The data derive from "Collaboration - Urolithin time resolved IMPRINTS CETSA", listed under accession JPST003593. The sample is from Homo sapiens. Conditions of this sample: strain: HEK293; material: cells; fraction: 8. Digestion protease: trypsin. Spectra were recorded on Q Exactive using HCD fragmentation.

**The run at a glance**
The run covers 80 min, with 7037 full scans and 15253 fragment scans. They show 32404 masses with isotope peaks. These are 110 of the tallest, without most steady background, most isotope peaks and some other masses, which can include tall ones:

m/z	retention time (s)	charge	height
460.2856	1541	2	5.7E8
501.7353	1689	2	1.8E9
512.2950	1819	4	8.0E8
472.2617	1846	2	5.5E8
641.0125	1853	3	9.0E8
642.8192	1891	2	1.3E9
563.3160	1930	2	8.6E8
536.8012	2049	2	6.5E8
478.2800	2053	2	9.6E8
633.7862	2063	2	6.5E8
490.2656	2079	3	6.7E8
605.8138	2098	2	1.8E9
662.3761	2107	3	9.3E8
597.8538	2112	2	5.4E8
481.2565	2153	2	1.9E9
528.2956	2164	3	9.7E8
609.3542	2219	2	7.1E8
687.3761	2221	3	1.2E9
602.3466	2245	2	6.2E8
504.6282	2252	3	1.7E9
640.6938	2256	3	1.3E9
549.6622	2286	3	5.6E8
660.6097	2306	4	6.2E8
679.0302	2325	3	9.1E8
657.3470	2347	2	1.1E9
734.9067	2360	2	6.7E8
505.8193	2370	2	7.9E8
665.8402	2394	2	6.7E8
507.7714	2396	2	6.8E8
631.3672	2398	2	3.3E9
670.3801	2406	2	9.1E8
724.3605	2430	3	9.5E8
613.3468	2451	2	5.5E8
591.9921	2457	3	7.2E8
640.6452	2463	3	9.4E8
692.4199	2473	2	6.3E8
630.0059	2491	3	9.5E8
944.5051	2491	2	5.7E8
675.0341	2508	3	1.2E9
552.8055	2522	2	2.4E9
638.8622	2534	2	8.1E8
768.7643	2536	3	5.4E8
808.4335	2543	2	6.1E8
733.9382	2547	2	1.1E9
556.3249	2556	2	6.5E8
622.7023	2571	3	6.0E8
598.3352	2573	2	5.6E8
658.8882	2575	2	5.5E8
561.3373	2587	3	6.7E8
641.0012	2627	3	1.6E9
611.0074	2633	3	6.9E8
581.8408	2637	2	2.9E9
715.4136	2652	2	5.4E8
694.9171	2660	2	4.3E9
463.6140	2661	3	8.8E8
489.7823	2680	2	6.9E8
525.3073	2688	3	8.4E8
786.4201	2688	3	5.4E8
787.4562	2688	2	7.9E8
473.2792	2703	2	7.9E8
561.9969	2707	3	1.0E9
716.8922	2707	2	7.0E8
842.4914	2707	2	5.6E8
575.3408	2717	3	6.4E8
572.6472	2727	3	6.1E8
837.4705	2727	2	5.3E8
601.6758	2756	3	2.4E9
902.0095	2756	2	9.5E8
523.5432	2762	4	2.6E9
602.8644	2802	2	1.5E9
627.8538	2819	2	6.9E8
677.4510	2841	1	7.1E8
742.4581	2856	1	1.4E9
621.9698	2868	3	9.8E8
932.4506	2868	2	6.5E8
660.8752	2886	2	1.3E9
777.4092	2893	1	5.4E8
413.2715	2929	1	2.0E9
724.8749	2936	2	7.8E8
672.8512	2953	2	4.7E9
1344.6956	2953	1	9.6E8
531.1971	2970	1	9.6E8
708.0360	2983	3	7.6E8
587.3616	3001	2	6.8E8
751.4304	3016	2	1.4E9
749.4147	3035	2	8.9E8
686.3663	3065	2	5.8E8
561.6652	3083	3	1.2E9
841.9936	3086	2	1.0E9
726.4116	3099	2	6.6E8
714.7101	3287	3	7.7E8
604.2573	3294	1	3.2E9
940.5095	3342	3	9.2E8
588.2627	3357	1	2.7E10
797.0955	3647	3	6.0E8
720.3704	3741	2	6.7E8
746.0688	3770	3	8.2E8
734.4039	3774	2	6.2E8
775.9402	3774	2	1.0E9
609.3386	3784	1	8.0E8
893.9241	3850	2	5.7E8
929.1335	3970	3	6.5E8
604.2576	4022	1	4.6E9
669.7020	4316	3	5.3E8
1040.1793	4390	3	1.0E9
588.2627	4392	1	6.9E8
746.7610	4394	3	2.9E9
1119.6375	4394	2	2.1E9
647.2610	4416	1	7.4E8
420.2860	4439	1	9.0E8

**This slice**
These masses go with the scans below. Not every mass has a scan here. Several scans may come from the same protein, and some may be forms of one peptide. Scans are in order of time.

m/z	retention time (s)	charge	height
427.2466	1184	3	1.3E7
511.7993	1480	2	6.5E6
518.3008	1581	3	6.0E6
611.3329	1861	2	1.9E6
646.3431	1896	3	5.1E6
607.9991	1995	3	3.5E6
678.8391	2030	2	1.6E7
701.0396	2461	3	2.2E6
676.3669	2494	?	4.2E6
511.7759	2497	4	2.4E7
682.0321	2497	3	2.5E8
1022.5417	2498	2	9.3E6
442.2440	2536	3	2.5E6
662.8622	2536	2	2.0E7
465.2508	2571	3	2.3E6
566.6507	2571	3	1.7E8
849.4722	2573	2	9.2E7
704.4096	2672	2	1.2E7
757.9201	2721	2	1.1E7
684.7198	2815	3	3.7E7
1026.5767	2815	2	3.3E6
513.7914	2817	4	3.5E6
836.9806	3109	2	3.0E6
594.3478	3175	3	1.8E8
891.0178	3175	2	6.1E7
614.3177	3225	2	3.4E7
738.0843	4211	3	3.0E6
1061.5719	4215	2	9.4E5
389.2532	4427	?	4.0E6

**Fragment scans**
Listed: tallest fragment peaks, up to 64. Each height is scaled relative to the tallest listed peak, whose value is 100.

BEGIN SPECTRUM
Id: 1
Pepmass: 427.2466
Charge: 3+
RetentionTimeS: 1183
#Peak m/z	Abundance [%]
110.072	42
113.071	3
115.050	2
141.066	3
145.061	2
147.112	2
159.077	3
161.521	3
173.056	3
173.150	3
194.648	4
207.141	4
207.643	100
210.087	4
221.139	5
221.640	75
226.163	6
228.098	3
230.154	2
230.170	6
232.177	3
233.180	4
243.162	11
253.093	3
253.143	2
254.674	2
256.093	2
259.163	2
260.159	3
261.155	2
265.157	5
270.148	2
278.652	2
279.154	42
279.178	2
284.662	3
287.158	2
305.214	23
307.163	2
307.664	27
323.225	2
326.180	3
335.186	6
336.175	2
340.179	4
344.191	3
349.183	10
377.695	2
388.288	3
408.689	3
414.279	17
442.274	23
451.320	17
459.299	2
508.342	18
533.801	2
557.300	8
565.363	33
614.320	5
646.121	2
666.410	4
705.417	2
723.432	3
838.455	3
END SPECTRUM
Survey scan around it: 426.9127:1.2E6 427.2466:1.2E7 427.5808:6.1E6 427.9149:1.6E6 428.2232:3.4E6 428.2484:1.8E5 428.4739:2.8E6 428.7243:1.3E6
Sequence: [TMTpro]-HESGGGK[TMTpro] (speculative, 35%); or [TMTpro]-EHSGGGK[TMTpro] (speculative, 25%)
Peak assignments (best match):
y1 451.320
y1^2+ 226.163
y2 508.342
y2^2+ 254.674
y3 565.363
y6 838.455
b1 442.274
b1^2+ 221.640
b4-18^2+ 349.183
b5-18^2+ 377.695
a1 414.279
GG internal 115.050
SG internal 145.061
immonium H 110.072
intact tag 305.214

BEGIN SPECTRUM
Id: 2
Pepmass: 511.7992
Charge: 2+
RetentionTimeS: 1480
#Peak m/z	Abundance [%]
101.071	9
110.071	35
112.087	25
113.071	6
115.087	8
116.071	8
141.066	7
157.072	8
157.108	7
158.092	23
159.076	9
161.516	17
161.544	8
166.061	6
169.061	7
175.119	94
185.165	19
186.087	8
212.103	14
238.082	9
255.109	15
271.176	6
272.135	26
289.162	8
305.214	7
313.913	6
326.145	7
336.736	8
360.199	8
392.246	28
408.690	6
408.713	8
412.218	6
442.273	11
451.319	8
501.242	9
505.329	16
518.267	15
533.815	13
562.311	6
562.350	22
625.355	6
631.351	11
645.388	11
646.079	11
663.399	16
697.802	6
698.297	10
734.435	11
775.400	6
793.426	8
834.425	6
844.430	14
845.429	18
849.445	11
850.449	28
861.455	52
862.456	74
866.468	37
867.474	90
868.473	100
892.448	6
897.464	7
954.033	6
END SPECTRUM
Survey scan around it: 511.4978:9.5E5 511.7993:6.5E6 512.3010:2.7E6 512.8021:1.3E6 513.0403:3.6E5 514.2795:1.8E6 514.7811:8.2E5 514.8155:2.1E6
Sequence: [TMTpro]-SIGTANR (firm, 99%)
Peak assignments:
y1 175.119
y2 289.162
y3 360.199
y5 518.267
y6 631.351
b1 392.246
b2 505.329
b3 562.350
b4 663.399
b5 734.435
y1-18 157.108
y1-17 158.092
y2-17 272.135
y5-17 501.242
b4-18 645.388
immonium R-17 112.087
intact tag 305.214

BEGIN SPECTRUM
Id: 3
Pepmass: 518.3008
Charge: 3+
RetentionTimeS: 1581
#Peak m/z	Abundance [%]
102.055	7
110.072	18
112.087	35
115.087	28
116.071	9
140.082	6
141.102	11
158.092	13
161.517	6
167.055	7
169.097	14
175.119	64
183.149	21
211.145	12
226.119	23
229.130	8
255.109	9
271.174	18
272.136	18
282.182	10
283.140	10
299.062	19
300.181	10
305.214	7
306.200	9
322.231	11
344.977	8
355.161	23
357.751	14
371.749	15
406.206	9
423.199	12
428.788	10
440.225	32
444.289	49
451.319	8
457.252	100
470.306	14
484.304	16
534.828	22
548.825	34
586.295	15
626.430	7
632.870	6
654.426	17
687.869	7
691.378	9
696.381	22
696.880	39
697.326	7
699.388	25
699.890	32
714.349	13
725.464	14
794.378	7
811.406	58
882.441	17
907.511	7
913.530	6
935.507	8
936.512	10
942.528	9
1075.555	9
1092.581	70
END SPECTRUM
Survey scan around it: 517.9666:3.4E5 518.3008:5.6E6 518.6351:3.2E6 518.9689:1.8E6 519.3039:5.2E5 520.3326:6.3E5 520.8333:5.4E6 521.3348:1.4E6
Sequence: [TMTpro]-RPLAPQEPANR (firm, 99%)
Peak assignments:
y1 175.119
y4 457.252
y4^2+ 229.130
y5 586.295
y6 714.349
y7 811.406
y7^2+ 406.206
y8 882.441
y10 1092.581
b4^2+ 371.749
b6^2+ 484.304
b7^2+ 548.825
b9^2+ 632.870
y1-17 158.092
y2-17 272.136
y4-17 440.225
y6-17 697.326
y7-17 794.378
y10-17 1075.555
b2-17^2+ 271.174
b3-17 654.426
b4-17 725.464
AP-28 internal 141.102
AP internal 169.097
PL-28 internal 183.149
PL internal 211.145
PQ internal 226.119
PLA internal 282.182
PAN internal 283.140
PQE internal 355.161
immonium E 102.055
immonium R-17 112.087
intact tag 305.214

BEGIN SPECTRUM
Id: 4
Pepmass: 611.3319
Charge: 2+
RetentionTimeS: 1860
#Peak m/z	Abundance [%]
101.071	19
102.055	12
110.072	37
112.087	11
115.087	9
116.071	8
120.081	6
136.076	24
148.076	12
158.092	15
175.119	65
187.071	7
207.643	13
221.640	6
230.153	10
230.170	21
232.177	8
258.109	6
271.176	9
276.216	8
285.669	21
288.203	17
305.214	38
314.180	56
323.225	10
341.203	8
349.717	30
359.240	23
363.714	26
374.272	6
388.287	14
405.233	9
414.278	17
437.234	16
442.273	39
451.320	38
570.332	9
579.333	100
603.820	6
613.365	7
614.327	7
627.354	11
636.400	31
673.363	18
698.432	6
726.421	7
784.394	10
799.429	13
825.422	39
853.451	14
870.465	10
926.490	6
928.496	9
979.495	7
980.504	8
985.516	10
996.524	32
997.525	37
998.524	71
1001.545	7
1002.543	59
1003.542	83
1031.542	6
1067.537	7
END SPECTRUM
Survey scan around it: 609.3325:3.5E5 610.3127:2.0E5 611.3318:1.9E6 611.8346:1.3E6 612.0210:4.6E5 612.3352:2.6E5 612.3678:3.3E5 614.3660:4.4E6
Sequence: [TMTpro]-PM[Oxidation]GAGEALR (fair, 75%)
Peak assignments:
y1 175.119
y2 288.203
y3 359.240
y7 673.363
y1-17 158.092
y2-17 271.176
b4-64 613.365
b6-64 799.429
b7-64 870.465
a1 374.272
precursor-64^2+ 579.333
immonium E 102.055
immonium R-17 112.087
intact tag 305.214

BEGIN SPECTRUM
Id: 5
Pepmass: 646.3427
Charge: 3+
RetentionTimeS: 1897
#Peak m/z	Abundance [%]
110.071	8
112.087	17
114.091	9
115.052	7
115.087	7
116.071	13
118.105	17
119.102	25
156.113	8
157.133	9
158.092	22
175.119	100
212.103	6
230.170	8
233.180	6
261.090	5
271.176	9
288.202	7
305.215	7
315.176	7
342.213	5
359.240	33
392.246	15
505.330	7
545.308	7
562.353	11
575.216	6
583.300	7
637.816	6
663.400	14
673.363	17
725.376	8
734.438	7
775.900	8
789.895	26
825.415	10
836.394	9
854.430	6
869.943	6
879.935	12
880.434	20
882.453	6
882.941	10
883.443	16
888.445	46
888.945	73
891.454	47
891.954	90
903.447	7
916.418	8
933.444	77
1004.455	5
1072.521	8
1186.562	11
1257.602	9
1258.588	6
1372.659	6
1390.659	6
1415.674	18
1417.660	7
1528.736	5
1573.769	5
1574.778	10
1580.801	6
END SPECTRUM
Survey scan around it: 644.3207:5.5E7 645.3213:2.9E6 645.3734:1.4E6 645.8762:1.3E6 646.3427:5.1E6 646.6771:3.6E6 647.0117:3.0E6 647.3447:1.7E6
Compared with scan 2, the neutral mass is about 914.42 Da heavier. The peaks in common include that scan's b1, b2, b3, b4, b5 and y1.
Sequence: [TMTpro]-SIGTANRPM[Dioxidation]GAGEALR (good, 90%)
Peak assignments:
y1 175.119
y2 288.202
y3 359.240
y5 545.308
y7 673.363
y8 836.394
y9 933.444
y12^2+ 637.816
b1 392.246
b2 505.330
b3 562.353
b4 663.400
b5 734.438
b12^2+ 725.376
b13^2+ 789.895
b14^2+ 825.415
y1-17 158.092
y2-17 271.176
y3-17 342.213
y9-17 916.418
y10-17 1072.521
y11-17 1186.562
y12-17 1257.602
y14-17 1415.674
PM[Dioxidation] internal 261.090
PM[Dioxidation]GAGE internal 575.216
immonium R-17 112.087
intact tag 305.215

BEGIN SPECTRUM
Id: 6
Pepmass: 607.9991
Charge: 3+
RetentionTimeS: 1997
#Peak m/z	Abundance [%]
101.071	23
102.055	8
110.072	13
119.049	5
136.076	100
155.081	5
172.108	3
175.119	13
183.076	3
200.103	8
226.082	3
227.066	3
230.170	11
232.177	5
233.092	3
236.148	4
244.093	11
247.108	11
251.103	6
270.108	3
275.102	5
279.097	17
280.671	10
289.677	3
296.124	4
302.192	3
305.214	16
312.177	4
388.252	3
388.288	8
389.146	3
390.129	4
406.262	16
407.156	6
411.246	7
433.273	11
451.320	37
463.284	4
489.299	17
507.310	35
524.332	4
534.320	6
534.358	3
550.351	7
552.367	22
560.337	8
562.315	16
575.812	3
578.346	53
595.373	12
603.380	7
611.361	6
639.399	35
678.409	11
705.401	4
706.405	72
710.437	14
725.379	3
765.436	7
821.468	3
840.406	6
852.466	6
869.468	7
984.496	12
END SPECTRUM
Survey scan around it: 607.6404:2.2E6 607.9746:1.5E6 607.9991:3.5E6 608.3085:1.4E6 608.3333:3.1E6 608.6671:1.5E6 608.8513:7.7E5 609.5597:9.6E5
Sequence: [TMTpro]-TTAQYDQASTK[TMTpro] (firm, 99%)
Peak assignments:
y1 451.320
y2 552.367
y3 639.399
y4 710.437
b1 406.262
b2 507.310
b3 578.346
b4 706.405
b5 869.468
b6 984.496
y2-18 534.358
y5-17 821.468
b2-18 489.299
b3-18 560.337
a3 550.351
a4 678.409
AQ-28 internal 172.108
AQ internal 200.103
DQ internal 244.093
YD-28 internal 251.103
YD internal 279.097
QYD internal 407.156
immonium Q 101.071
immonium Y 136.076
intact tag 305.214
Apparently also in the isolation window: [TMTpro]-QEYDESGPSIVHR/3 at m/z 607.64, with y1 175.119, y2 312.177, y3 411.246, y4 524.332, b2 562.315, y5 611.361, b3 725.379, y7 765.436, b4 840.406, y8 852.466

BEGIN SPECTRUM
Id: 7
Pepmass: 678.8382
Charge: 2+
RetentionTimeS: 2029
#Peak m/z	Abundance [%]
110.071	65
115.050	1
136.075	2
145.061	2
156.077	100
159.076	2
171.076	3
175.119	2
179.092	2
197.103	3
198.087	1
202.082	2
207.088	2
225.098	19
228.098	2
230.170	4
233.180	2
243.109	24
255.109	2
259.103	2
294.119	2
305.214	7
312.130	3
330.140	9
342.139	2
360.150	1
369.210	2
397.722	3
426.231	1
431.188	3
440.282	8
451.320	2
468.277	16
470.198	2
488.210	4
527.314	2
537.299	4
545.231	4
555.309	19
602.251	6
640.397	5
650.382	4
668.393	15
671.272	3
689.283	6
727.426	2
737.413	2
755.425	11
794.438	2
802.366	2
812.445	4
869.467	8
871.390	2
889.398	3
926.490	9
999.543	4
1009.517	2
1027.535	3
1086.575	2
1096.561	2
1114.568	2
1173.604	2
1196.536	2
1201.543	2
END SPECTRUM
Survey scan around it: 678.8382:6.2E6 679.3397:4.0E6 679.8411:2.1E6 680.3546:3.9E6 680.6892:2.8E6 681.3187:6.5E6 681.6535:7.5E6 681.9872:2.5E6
Sequence: [TMTpro]-YSLSGGGTSSH (firm, 99%)
Peak assignments:
y1 156.077
y2 243.109
y3 330.140
y4 431.188
y5 488.210
y6 545.231
y7 602.251
y8 689.283
y9 802.366
y10 889.398
b1 468.277
b2 555.309
b3 668.393
b4 755.425
b5 812.445
b6 869.467
b7 926.490
b8 1027.535
b9 1114.568
y2-18 225.098
y3-18 312.130
y5-18 470.198
y8-18 671.272
y10-18 871.390
b2-18 537.299
b3-18 650.382
b4-18 737.413
b5-18 794.438
b8-18 1009.517
b9-18 1096.561
a1 440.282
a2 527.314
a3 640.397
a4 727.426
a8 999.543
a9 1086.575
GG internal 115.050
SG internal 145.061
GT internal 159.076
SGG internal 202.082
SGGG internal 259.103
immonium H 110.071
immonium Y 136.075
intact tag 305.214

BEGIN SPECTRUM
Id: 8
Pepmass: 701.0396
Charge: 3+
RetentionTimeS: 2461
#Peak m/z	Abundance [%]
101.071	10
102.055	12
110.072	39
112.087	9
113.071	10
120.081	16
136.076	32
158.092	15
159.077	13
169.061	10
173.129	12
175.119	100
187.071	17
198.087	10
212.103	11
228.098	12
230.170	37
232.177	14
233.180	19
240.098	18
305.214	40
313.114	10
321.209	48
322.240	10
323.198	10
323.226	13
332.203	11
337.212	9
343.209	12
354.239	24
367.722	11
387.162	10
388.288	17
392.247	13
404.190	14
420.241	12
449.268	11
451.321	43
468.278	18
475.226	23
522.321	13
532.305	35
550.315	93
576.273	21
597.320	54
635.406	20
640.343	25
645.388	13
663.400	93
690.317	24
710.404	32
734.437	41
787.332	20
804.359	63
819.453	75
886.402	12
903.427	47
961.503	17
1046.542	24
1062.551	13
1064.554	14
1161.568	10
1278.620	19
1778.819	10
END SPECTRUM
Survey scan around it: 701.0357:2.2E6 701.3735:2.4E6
Sequence: [TMTpro]-YELISETGGSH[Carbamidomethyl]DK[TMTpro] (fair, 70%)
Peak assignments:
y1 451.321
y6 961.503
y7 1062.551
y9 1278.620
b1 468.278
b2 597.320
b3 710.404
immonium E 102.055
immonium H 110.072
immonium Y 136.076
intact tag 305.214

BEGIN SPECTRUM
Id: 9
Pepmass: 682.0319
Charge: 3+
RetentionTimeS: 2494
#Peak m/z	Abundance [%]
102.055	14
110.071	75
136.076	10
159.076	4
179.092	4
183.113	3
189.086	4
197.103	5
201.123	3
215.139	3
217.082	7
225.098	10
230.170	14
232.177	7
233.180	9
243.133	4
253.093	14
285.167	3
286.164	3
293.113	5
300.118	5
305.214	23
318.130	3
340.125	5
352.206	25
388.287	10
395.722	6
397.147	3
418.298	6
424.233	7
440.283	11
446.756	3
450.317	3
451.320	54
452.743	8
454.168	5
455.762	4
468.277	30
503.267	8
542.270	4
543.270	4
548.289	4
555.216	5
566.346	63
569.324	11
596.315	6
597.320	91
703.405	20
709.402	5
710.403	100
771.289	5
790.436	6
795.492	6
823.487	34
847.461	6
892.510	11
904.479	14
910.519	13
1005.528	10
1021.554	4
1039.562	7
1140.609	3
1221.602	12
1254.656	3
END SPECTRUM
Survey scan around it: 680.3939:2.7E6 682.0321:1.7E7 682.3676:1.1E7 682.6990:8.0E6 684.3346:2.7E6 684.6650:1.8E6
Sequence: [TMTpro]-YELISETGGSHDK[TMTpro] (firm, 99%)
Peak assignments:
y1 451.320
y2 566.346
y3 703.405
y3^2+ 352.206
y4 790.436
y4^2+ 395.722
y5 847.461
y5^2+ 424.233
y6 904.479
y6^2+ 452.743
y7 1005.528
y7^2+ 503.267
y9 1221.602
b1 468.277
b2 597.320
b3 710.403
b4 823.487
b5 910.519
b6 1039.562
b7 1140.609
b9 1254.656
b5-18 892.510
b6-18 1021.554
a1 440.283
a2 569.324
a4 795.492
TG internal 159.076
IS-18 internal 183.113
SE-28 internal 189.086
SH-28 internal 197.103
IS internal 201.123
EL-28 internal 215.139
SE internal 217.082
SH internal 225.098
EL internal 243.133
HD internal 253.093
SET-18 internal 300.118
SET internal 318.130
SHD internal 340.125
GSHD internal 397.147
immonium E 102.055
immonium H 110.071
immonium Y 136.076
intact tag 305.214

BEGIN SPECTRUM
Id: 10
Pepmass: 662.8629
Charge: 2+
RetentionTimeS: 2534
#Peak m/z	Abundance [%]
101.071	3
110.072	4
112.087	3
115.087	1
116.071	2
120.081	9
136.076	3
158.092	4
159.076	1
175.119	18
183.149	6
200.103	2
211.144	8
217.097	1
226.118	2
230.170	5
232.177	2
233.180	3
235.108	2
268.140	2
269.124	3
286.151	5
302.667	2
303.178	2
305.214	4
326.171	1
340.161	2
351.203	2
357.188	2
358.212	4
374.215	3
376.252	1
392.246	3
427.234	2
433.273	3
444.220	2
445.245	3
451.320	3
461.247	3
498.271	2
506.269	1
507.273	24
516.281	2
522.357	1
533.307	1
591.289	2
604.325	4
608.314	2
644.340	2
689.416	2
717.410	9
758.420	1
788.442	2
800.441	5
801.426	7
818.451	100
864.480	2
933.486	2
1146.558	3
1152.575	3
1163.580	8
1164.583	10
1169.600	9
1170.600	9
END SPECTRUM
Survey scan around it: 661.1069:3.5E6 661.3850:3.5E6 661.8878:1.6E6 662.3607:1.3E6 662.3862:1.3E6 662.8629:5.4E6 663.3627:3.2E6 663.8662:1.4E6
Sequence: [TMTpro]-SDPLFSAQR (firm, 99%)
Peak assignments:
y1 175.119
y2 303.178
y3 374.215
y4 461.247
y5 608.314
y7 818.451
y8 933.486
b1 392.246
b2 507.273
b3 604.325
b4 717.410
b5 864.480
y1-17 158.092
y2-17 286.151
y3-17 357.188
y4-17 444.220
y5-17 591.289
y7-18 800.441
y7-17 801.426
a4 689.416
SA internal 159.076
PL-28 internal 183.149
AQ internal 200.103
PL internal 211.144
FS-18 internal 217.097
FS internal 235.108
DPL internal 326.171
PLF internal 358.212
PLFS internal 445.245
PLFSA internal 516.281
PLFSAQ internal 644.340
immonium Q 101.071
immonium R-17 112.087
immonium F 120.081
intact tag 305.214

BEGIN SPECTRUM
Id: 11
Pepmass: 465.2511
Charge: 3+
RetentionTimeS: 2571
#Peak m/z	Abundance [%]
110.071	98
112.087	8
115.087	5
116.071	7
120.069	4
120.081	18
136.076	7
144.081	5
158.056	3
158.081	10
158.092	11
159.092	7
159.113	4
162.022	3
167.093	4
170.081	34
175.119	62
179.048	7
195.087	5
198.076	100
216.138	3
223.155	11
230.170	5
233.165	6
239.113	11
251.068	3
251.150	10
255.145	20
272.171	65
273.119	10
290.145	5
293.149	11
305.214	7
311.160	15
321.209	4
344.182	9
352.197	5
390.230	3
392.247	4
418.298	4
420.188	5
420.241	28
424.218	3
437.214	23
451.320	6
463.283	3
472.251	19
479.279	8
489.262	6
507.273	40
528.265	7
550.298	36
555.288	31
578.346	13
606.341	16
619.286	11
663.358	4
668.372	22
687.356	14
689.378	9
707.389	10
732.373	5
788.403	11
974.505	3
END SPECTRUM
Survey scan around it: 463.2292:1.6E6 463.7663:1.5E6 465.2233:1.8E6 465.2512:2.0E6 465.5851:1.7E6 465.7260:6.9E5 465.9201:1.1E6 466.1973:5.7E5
Sequence: [TMTpro]-DSVTHLFDR (firm, 99%)
Peak assignments:
y1 175.119
y2 290.145
y3 437.214
y4 550.298
y5 687.356
y5^2+ 344.182
y6 788.403
y8 974.505
b1 420.241
b2 507.273
b3 606.341
b4 707.389
y1-17 158.092
y2-17 273.119
y3-17 420.188
b2-18 489.262
b4-18 689.378
a1 392.247
a3 578.346
HL-28 internal 223.155
TH internal 239.113
HL internal 251.150
THL internal 352.197
immonium H 110.071
immonium R-17 112.087
immonium F 120.081
intact tag 305.214

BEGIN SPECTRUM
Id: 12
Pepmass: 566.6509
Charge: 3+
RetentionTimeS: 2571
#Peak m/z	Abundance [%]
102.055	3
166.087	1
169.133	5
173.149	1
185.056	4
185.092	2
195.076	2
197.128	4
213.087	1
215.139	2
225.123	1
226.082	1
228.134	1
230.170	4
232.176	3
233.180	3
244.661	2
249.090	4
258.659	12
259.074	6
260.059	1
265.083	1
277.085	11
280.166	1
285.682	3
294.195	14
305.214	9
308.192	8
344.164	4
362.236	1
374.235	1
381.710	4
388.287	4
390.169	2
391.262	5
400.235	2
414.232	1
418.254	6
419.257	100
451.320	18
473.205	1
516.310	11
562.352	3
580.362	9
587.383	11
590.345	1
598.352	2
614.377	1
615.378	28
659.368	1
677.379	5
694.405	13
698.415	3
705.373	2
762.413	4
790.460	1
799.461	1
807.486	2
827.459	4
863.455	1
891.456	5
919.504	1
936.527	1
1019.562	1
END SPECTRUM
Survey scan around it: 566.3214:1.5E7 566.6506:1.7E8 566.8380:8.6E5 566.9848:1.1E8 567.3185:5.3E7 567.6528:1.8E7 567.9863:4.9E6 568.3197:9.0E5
Sequence: [TMTpro]-NPVM[Oxidation]ELNEK[TMTpro] (firm, 99%)
Peak assignments:
y1 451.320
y2 580.362
y3 694.405
y4 807.486
y5 936.527
b1 419.257
b2 516.310
b3 615.378
b4 762.413
b5 891.456
y2-18 562.352
y3-17 677.379
y4-17 790.460
y5-17 919.504
y6-64 1019.562
b3-17 598.352
b4-64 698.415
b5-64 827.459
a1 391.262
a3 587.383
PV-28 internal 169.133
PV internal 197.128
LN internal 228.134
M[Oxidation]E-28 internal 249.090
M[Oxidation]E-18 internal 259.074
M[Oxidation]E internal 277.085
PVM[Oxidation] internal 344.164
M[Oxidation]EL internal 390.169
PVM[Oxidation]E internal 473.205
immonium E 102.055
intact tag 305.214

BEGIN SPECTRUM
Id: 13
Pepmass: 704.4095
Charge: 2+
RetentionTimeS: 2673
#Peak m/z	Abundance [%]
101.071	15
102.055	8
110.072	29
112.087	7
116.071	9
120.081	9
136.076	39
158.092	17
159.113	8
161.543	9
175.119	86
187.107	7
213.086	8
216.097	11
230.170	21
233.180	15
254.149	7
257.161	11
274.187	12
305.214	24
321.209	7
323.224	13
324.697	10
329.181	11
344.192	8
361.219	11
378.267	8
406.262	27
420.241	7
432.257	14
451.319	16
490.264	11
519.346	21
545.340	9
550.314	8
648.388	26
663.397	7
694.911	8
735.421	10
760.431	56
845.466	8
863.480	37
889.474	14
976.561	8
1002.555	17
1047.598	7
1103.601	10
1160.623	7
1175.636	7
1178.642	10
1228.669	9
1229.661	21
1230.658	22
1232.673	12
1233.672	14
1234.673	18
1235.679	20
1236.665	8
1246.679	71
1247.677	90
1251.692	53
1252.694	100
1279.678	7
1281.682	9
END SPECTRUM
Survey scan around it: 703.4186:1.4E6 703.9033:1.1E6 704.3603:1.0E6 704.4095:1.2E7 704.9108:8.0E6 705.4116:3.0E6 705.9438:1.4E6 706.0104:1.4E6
Sequence: [TMTpro]-TLESQLASVR (firm, 99%)
Peak assignments:
y1 175.119
y2 274.187
y3 361.219
y4 432.257
y5 545.340
y7 760.431
y8 889.474
y9 1002.555
b1 406.262
b2 519.346
b3 648.388
b4 735.421
b5 863.480
b6 976.561
b7 1047.598
y1-17 158.092
y2-17 257.161
y3-17 344.192
b5-18 845.466
a1 378.267
SQL internal 329.181
immonium Q 101.071
immonium E 102.055
immonium R-17 112.087
intact tag 305.214

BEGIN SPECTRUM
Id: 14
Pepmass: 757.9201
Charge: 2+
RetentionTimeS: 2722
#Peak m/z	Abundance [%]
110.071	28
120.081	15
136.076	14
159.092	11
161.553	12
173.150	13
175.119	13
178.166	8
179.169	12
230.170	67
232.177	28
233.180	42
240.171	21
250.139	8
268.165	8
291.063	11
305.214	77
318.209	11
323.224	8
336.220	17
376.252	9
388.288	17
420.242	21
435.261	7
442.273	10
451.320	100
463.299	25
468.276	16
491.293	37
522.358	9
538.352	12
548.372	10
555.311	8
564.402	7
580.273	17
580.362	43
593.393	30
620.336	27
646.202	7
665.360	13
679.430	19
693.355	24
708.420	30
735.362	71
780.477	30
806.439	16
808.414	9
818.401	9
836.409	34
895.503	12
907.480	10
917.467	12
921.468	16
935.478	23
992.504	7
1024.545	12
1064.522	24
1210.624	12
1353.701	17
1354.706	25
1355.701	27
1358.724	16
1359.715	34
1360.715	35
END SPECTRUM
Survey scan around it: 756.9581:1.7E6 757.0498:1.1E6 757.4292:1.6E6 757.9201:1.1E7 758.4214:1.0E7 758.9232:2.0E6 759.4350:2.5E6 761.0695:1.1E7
Sequence: [TMTpro]-WEDTVEK[TMTpro] (firm, 99%)
Peak assignments:
y1 451.320
y2 580.362
y3 679.430
y4 780.477
y5 895.503
y6 1024.545
b1 491.293
b2 620.336
b3 735.362
b4 836.409
b5 935.478
b6 1064.522
b4-18 818.401
b5-18 917.467
a1 463.299
a4 808.414
a5 907.480
immonium W 159.092
intact tag 305.214

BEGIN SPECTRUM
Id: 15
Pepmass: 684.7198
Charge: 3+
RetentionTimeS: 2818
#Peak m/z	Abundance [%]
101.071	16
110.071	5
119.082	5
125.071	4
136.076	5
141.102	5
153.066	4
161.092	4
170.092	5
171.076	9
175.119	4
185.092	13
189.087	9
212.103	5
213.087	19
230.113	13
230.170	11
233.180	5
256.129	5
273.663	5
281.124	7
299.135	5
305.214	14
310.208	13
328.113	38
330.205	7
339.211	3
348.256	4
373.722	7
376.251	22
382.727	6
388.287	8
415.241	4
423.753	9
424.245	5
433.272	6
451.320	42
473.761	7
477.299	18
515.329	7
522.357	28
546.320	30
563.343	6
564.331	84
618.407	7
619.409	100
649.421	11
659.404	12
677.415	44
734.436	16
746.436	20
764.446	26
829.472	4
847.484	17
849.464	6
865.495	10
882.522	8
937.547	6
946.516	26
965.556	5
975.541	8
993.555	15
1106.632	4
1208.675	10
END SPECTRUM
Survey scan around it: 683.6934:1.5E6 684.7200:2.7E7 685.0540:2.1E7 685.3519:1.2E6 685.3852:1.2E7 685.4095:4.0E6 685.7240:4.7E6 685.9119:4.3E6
Sequence: [TMTpro]-ATSISTQLPDDPAK[TMTpro] (firm, 99%)
Peak assignments:
y1 451.320
y2 522.357
y3 619.409
y3^2+ 310.208
y4 734.436
y5 849.464
y6 946.516
y6^2+ 473.761
b1 376.251
b2 477.299
b3 564.331
b4 677.415
b5 764.446
b6 865.495
b7 993.555
b8 1106.632
b3-18 546.320
b4-18 659.404
b5-18 746.436
b6-18 847.484
b7-18 975.541
a1 348.256
a4 649.421
a7 965.556
TS-28 internal 161.092
TS-18 internal 171.076
PD-28 internal 185.092
TS internal 189.087
TQ-18 internal 212.103
PD internal 213.087
TQ internal 230.113
PDD internal 328.113
immonium Q 101.071
intact tag 305.214

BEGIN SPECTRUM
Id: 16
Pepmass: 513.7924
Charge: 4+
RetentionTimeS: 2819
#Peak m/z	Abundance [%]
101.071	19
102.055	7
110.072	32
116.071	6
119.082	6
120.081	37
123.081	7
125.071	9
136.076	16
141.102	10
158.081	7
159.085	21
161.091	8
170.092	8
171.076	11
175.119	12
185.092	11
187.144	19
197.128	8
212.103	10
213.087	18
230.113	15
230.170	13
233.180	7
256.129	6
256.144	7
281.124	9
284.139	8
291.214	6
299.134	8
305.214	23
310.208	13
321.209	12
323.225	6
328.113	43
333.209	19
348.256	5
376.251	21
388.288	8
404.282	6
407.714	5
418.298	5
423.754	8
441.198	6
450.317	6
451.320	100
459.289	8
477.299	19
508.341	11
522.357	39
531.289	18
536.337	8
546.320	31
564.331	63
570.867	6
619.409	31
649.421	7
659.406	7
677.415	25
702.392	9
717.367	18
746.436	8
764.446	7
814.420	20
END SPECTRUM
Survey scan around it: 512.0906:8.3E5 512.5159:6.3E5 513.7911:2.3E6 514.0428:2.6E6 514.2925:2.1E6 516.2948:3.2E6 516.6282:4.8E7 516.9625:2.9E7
Same neutral mass as scan 15, at another charge and at about the same time. The peaks in common include that scan's b2, b3, b4, b5, y1, y2, y3 and y3^2+.
Sequence: [TMTpro]-ATSISTQLPDDPAK[TMTpro] (firm, 99%)
Peak assignments:
y1 451.320
y2 522.357
y3 619.409
y3^2+ 310.208
b1 376.251
b2 477.299
b3 564.331
b4 677.415
b5 764.446
b2-18 459.289
b3-18 546.320
b4-18 659.406
b5-18 746.436
a1 348.256
a3 536.337
a4 649.421
PDD internal 328.113
LPDD internal 441.198
immonium Q 101.071
intact tag 305.214

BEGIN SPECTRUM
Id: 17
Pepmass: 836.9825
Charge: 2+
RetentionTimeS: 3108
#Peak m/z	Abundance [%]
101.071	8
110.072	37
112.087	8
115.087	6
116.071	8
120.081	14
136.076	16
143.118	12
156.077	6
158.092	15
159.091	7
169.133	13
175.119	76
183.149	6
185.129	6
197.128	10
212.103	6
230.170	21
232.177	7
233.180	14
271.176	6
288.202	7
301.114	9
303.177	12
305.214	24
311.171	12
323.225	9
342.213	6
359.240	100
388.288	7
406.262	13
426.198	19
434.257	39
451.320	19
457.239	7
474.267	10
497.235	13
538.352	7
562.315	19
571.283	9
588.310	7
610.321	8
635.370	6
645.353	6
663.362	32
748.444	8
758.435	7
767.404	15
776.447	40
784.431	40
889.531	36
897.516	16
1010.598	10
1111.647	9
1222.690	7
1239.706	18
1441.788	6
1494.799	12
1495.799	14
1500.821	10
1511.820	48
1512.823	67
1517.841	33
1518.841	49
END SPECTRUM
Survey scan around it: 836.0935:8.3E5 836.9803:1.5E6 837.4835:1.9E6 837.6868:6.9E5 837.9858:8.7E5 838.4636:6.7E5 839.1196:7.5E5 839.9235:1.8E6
Sequence: [TMTpro]-EQTLLPVNDALR (firm, 99%)
Peak assignments:
y1 175.119
y2 288.202
y3 359.240
y4 474.267
y5 588.310
y7 784.431
y8 897.516
y9 1010.598
y10 1111.647
y11 1239.706
b1 434.257
b2 562.315
b3 663.362
b4 776.447
b5 889.531
y1-17 158.092
y2-17 271.176
y3-17 342.213
y4-17 457.239
y5-17 571.283
y7-17 767.404
b3-18 645.353
b4-18 758.435
a1 406.262
a3 635.370
PV-28 internal 169.133
AL internal 185.129
PV internal 197.128
NDA internal 301.114
PVN internal 311.171
PVND internal 426.198
PVNDA internal 497.235
PVNDAL internal 610.321
immonium Q 101.071
immonium R-17 112.087
intact tag 305.214

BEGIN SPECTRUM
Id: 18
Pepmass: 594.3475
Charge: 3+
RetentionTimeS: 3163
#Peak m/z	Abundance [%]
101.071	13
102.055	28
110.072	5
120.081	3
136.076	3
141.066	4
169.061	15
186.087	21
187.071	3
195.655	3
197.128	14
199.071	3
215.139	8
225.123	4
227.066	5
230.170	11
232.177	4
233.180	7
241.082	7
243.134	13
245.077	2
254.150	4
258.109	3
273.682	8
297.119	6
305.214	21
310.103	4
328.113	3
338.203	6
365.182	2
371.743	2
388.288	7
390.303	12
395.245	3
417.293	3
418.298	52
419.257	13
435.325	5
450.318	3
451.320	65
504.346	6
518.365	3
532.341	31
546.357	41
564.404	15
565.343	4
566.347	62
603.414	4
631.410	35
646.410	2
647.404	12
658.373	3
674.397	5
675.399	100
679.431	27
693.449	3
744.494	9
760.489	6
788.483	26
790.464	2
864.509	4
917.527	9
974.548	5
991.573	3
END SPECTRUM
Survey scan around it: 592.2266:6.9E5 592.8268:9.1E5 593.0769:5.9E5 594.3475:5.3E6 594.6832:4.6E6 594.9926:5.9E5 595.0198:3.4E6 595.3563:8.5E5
Sequence: [TMTpro]-IQELEGQLDK[TMTpro] (firm, 99%)
Peak assignments:
y1 451.320
y2 566.347
y3 679.431
y5 864.509
b1 418.298
b2 546.357
b3 675.399
b4 788.483
b5 917.527
b6 974.548
y4-17 790.464
y4-18^2+ 395.245
b3-17 658.373
a1 390.303
a2 518.365
a3 647.404
a4 760.489
EG-18 internal 169.061
GQ internal 186.087
EG internal 187.071
EL-28 internal 215.139
EL-18 internal 225.123
EL internal 243.134
QE internal 258.109
immonium Q 101.071
immonium E 102.055
intact tag 305.214

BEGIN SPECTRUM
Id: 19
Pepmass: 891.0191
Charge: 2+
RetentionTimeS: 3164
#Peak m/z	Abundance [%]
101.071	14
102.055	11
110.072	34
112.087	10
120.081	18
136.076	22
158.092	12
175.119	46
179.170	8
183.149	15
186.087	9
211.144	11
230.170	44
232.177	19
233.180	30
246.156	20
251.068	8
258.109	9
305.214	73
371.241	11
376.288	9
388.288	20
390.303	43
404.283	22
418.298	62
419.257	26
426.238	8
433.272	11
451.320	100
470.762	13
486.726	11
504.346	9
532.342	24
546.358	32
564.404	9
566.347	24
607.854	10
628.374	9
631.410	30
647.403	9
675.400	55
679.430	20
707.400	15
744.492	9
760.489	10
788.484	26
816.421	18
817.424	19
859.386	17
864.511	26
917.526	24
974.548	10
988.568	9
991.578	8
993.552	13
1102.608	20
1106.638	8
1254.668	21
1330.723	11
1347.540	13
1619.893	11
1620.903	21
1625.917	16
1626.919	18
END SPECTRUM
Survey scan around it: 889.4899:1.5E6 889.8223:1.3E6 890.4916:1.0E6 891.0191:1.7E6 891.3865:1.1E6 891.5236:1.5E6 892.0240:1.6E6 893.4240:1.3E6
The same neutral mass as scan 18, at another charge and at about the same time. Recurring here: scan 18's b3, b4, b5, b6, y1, y2, y3 and y5.
Sequence: [TMTpro]-IQELEGQLDK[TMTpro] (firm, 99%)
Peak assignments:
y1 451.320
y2 566.347
y3 679.430
y5 864.511
y6 993.552
y7 1106.638
b1 418.298
b2 546.358
b3 675.400
b4 788.484
b5 917.526
b6 974.548
b7 1102.608
b9 1330.723
a1 390.303
a3 647.403
a4 760.489
immonium Q 101.071
immonium E 102.055
intact tag 305.214

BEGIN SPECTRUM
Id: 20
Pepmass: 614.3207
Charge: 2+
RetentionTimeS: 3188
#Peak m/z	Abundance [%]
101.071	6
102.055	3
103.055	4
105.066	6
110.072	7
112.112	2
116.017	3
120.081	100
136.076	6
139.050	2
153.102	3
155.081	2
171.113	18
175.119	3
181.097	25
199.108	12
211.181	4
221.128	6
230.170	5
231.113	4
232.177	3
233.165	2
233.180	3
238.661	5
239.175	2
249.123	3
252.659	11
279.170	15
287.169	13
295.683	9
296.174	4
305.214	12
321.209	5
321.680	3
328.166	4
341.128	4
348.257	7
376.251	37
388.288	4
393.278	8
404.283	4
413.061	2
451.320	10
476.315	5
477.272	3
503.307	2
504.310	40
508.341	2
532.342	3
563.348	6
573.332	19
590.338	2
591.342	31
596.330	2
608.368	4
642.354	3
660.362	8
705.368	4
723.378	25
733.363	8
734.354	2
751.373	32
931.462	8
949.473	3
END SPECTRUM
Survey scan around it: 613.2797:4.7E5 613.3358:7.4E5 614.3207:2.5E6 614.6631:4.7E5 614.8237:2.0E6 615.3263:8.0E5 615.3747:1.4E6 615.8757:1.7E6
Sequence: [TMTpro]-AQSC[Carbamidomethyl]PTFL (good, 95%)
Peak assignments:
y2 279.170
y4 477.272
b1 376.251
b2 504.310
b3 591.342
b4 751.373
b6 949.473
b3-18 573.332
b4-18 733.363
b6-18 931.462
a1 348.257
a2 476.315
a3 563.348
a4 723.378
PT-28 internal 171.113
PT-18 internal 181.097
PT internal 199.108
TF-28 internal 221.128
TF-18 internal 231.113
TF internal 249.123
immonium Q 101.071
immonium F 120.081
intact tag 305.214

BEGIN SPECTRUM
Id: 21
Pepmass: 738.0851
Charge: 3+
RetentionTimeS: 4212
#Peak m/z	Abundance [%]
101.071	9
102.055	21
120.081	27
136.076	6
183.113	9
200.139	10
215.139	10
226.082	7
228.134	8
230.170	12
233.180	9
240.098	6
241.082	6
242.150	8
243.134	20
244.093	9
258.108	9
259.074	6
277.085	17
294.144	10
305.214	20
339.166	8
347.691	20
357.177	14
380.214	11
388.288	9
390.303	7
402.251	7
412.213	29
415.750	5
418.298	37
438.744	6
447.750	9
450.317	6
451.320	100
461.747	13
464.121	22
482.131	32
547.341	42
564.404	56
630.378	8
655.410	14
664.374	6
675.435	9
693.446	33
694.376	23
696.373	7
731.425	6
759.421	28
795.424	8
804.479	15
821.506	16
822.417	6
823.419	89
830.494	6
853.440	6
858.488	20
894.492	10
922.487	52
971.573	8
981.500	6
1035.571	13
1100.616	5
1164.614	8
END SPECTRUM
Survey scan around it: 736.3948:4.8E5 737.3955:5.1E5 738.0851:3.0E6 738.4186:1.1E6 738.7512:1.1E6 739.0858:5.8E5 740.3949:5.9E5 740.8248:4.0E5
Sequence: [TMTpro]-LEM[Oxidation]EVLENLQELK[TMTpro] (firm, 99%)
Peak assignments:
y1 451.320
y2 564.404
y3 693.446
y4 821.506
b1 418.298
b2 547.341
b3 694.376
b4 823.419
b5 922.487
b6 1035.571
b7 1164.614
y3-18 675.435
y4-17 804.479
y4-18^2+ 402.251
b3-64 630.378
b4-64 759.421
b5-64 858.488
b6-64 971.573
b7-64 1100.616
a1 390.303
a4 795.424
a5 894.492
NL-28 internal 200.139
LE-28 internal 215.139
EN-18 internal 226.082
NL internal 228.134
QE-18 internal 240.098
LQ internal 242.150
LE internal 243.134
EN internal 244.093
QE internal 258.108
EM[Oxidation]-18 internal 259.074
EM[Oxidation] internal 277.085
LEN-18 internal 339.166
LEN internal 357.177
immonium Q 101.071
immonium E 102.055
intact tag 305.214

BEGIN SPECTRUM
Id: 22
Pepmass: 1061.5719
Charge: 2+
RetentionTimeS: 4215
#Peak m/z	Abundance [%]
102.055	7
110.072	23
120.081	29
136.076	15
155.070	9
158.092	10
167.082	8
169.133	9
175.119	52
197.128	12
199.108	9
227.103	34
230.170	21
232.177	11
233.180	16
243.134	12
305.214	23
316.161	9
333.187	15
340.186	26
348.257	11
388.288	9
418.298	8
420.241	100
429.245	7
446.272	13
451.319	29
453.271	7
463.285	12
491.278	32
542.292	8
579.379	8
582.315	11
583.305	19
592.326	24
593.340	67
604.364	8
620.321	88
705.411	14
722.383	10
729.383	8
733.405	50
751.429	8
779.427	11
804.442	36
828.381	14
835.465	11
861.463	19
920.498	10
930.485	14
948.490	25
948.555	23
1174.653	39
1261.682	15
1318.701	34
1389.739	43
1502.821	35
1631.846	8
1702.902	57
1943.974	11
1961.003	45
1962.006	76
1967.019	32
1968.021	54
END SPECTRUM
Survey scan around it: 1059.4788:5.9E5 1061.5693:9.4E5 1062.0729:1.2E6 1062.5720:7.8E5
Sequence: [TMTpro]-DAELAGSPELLEFLGTR (firm, 99%)
Peak assignments:
y1 175.119
y3 333.187
y4 446.272
y5 593.340
y6 722.383
y7 835.465
y8 948.555
y10 1174.653
y11 1261.682
y12 1318.701
y13 1389.739
y14 1502.821
y16 1702.902
b1 420.241
b2 491.278
b3 620.321
b4 733.405
b5 804.442
b6 861.463
b7 948.490
y1-17 158.092
y3-17 316.161
y4-17 429.245
b7-18 930.485
a2 463.285
a3 592.326
a4 705.411
a7 920.498
PE-28 internal 199.108
PE internal 227.103
EL internal 243.134
PEL internal 340.186
PELL internal 453.271
PELLE internal 582.315
PELLEF internal 729.383
immonium E 102.055
immonium F 120.081
intact tag 305.214

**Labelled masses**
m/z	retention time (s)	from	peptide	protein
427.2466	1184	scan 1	[TMTpro]-HESGGGK[TMTpro] (only a guess)	-
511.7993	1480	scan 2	[TMTpro]-SIGTANR	ILF3
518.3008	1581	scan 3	[TMTpro]-RPLAPQEPANR	CC2D1B
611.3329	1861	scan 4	[TMTpro]-PM[Oxidation]GAGEALR (uncertain)	ILF3, if the peptide is right
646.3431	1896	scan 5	[TMTpro]-SIGTANRPM[Dioxidation]GAGEALR	ILF3
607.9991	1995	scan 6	[TMTpro]-TTAQYDQASTK[TMTpro]	CENPF
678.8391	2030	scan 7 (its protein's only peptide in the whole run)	[TMTpro]-YSLSGGGTSSH	STK24 (rests on one peptide)
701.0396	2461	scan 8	[TMTpro]-YELISETGGSH[Carbamidomethyl]DK[TMTpro] (uncertain)	ILF3 (or a close relative), if the peptide is right
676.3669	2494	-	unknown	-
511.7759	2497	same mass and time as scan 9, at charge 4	[TMTpro]-YELISETGGSHDK[TMTpro]	ILF3 (or a close relative)
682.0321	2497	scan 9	[TMTpro]-YELISETGGSHDK[TMTpro]	ILF3 (or a close relative)
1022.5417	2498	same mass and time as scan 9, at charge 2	[TMTpro]-YELISETGGSHDK[TMTpro]	ILF3 (or a close relative)
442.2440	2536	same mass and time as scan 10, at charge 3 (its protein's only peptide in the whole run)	[TMTpro]-SDPLFSAQR	ASH2L (rests on one peptide)
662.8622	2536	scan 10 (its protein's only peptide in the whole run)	[TMTpro]-SDPLFSAQR	ASH2L (rests on one peptide)
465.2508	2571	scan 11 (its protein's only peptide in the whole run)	[TMTpro]-DSVTHLFDR	VAT1L (rests on one peptide)
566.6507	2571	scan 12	[TMTpro]-NPVM[Oxidation]ELNEK[TMTpro]	ILF3 (or a close relative)
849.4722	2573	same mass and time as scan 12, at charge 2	[TMTpro]-NPVM[Oxidation]ELNEK[TMTpro]	ILF3 (or a close relative)
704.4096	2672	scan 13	[TMTpro]-TLESQLASVR	CC2D1B
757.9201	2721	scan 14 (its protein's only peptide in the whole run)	[TMTpro]-WEDTVEK[TMTpro]	NES (rests on one peptide)
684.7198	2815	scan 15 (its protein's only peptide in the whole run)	[TMTpro]-ATSISTQLPDDPAK[TMTpro]	DCTN4 (rests on one peptide)
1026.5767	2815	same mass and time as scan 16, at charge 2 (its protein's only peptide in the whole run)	[TMTpro]-ATSISTQLPDDPAK[TMTpro]	DCTN4 (rests on one peptide)
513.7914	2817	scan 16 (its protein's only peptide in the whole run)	[TMTpro]-ATSISTQLPDDPAK[TMTpro]	DCTN4 (rests on one peptide)
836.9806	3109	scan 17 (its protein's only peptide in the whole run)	[TMTpro]-EQTLLPVNDALR	MTMR6 (rests on one peptide)
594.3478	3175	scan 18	[TMTpro]-IQELEGQLDK[TMTpro]	CENPF
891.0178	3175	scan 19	[TMTpro]-IQELEGQLDK[TMTpro]	CENPF
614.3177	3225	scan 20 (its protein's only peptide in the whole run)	[TMTpro]-AQSC[Carbamidomethyl]PTFL	ATPAF1 (rests on one peptide)
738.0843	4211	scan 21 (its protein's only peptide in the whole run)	[TMTpro]-LEM[Oxidation]EVLENLQELK[TMTpro]	YJU2 (rests on one peptide)
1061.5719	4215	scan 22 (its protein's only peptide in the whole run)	[TMTpro]-DAELAGSPELLEFLGTR	HS1BP3 (rests on one peptide)
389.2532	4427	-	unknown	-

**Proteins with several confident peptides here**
- Scans 2, 5, 9 and 12: 4 peptides of Interleukin enhancer-binding factor 3 (ILF3, Q12906). These scans cover residues 258-273, 527-535 and 541-553 of its 894 residues. 2 of the peptides could also come from a close relative. Scans 4 and 8 may belong here too.
- Scans 3 and 13: 2 peptides of Coiled-coil and C2 domain-containing protein 1B (CC2D1B, Q5T0F9). These scans cover residues 202-211 and 230-240 of its 858 residues.
- Scans 6, 18 and 19: 2 peptides of Centromere protein F (CENPF, P49454). These scans cover residues 20-29 and 346-356 of its 3114 residues.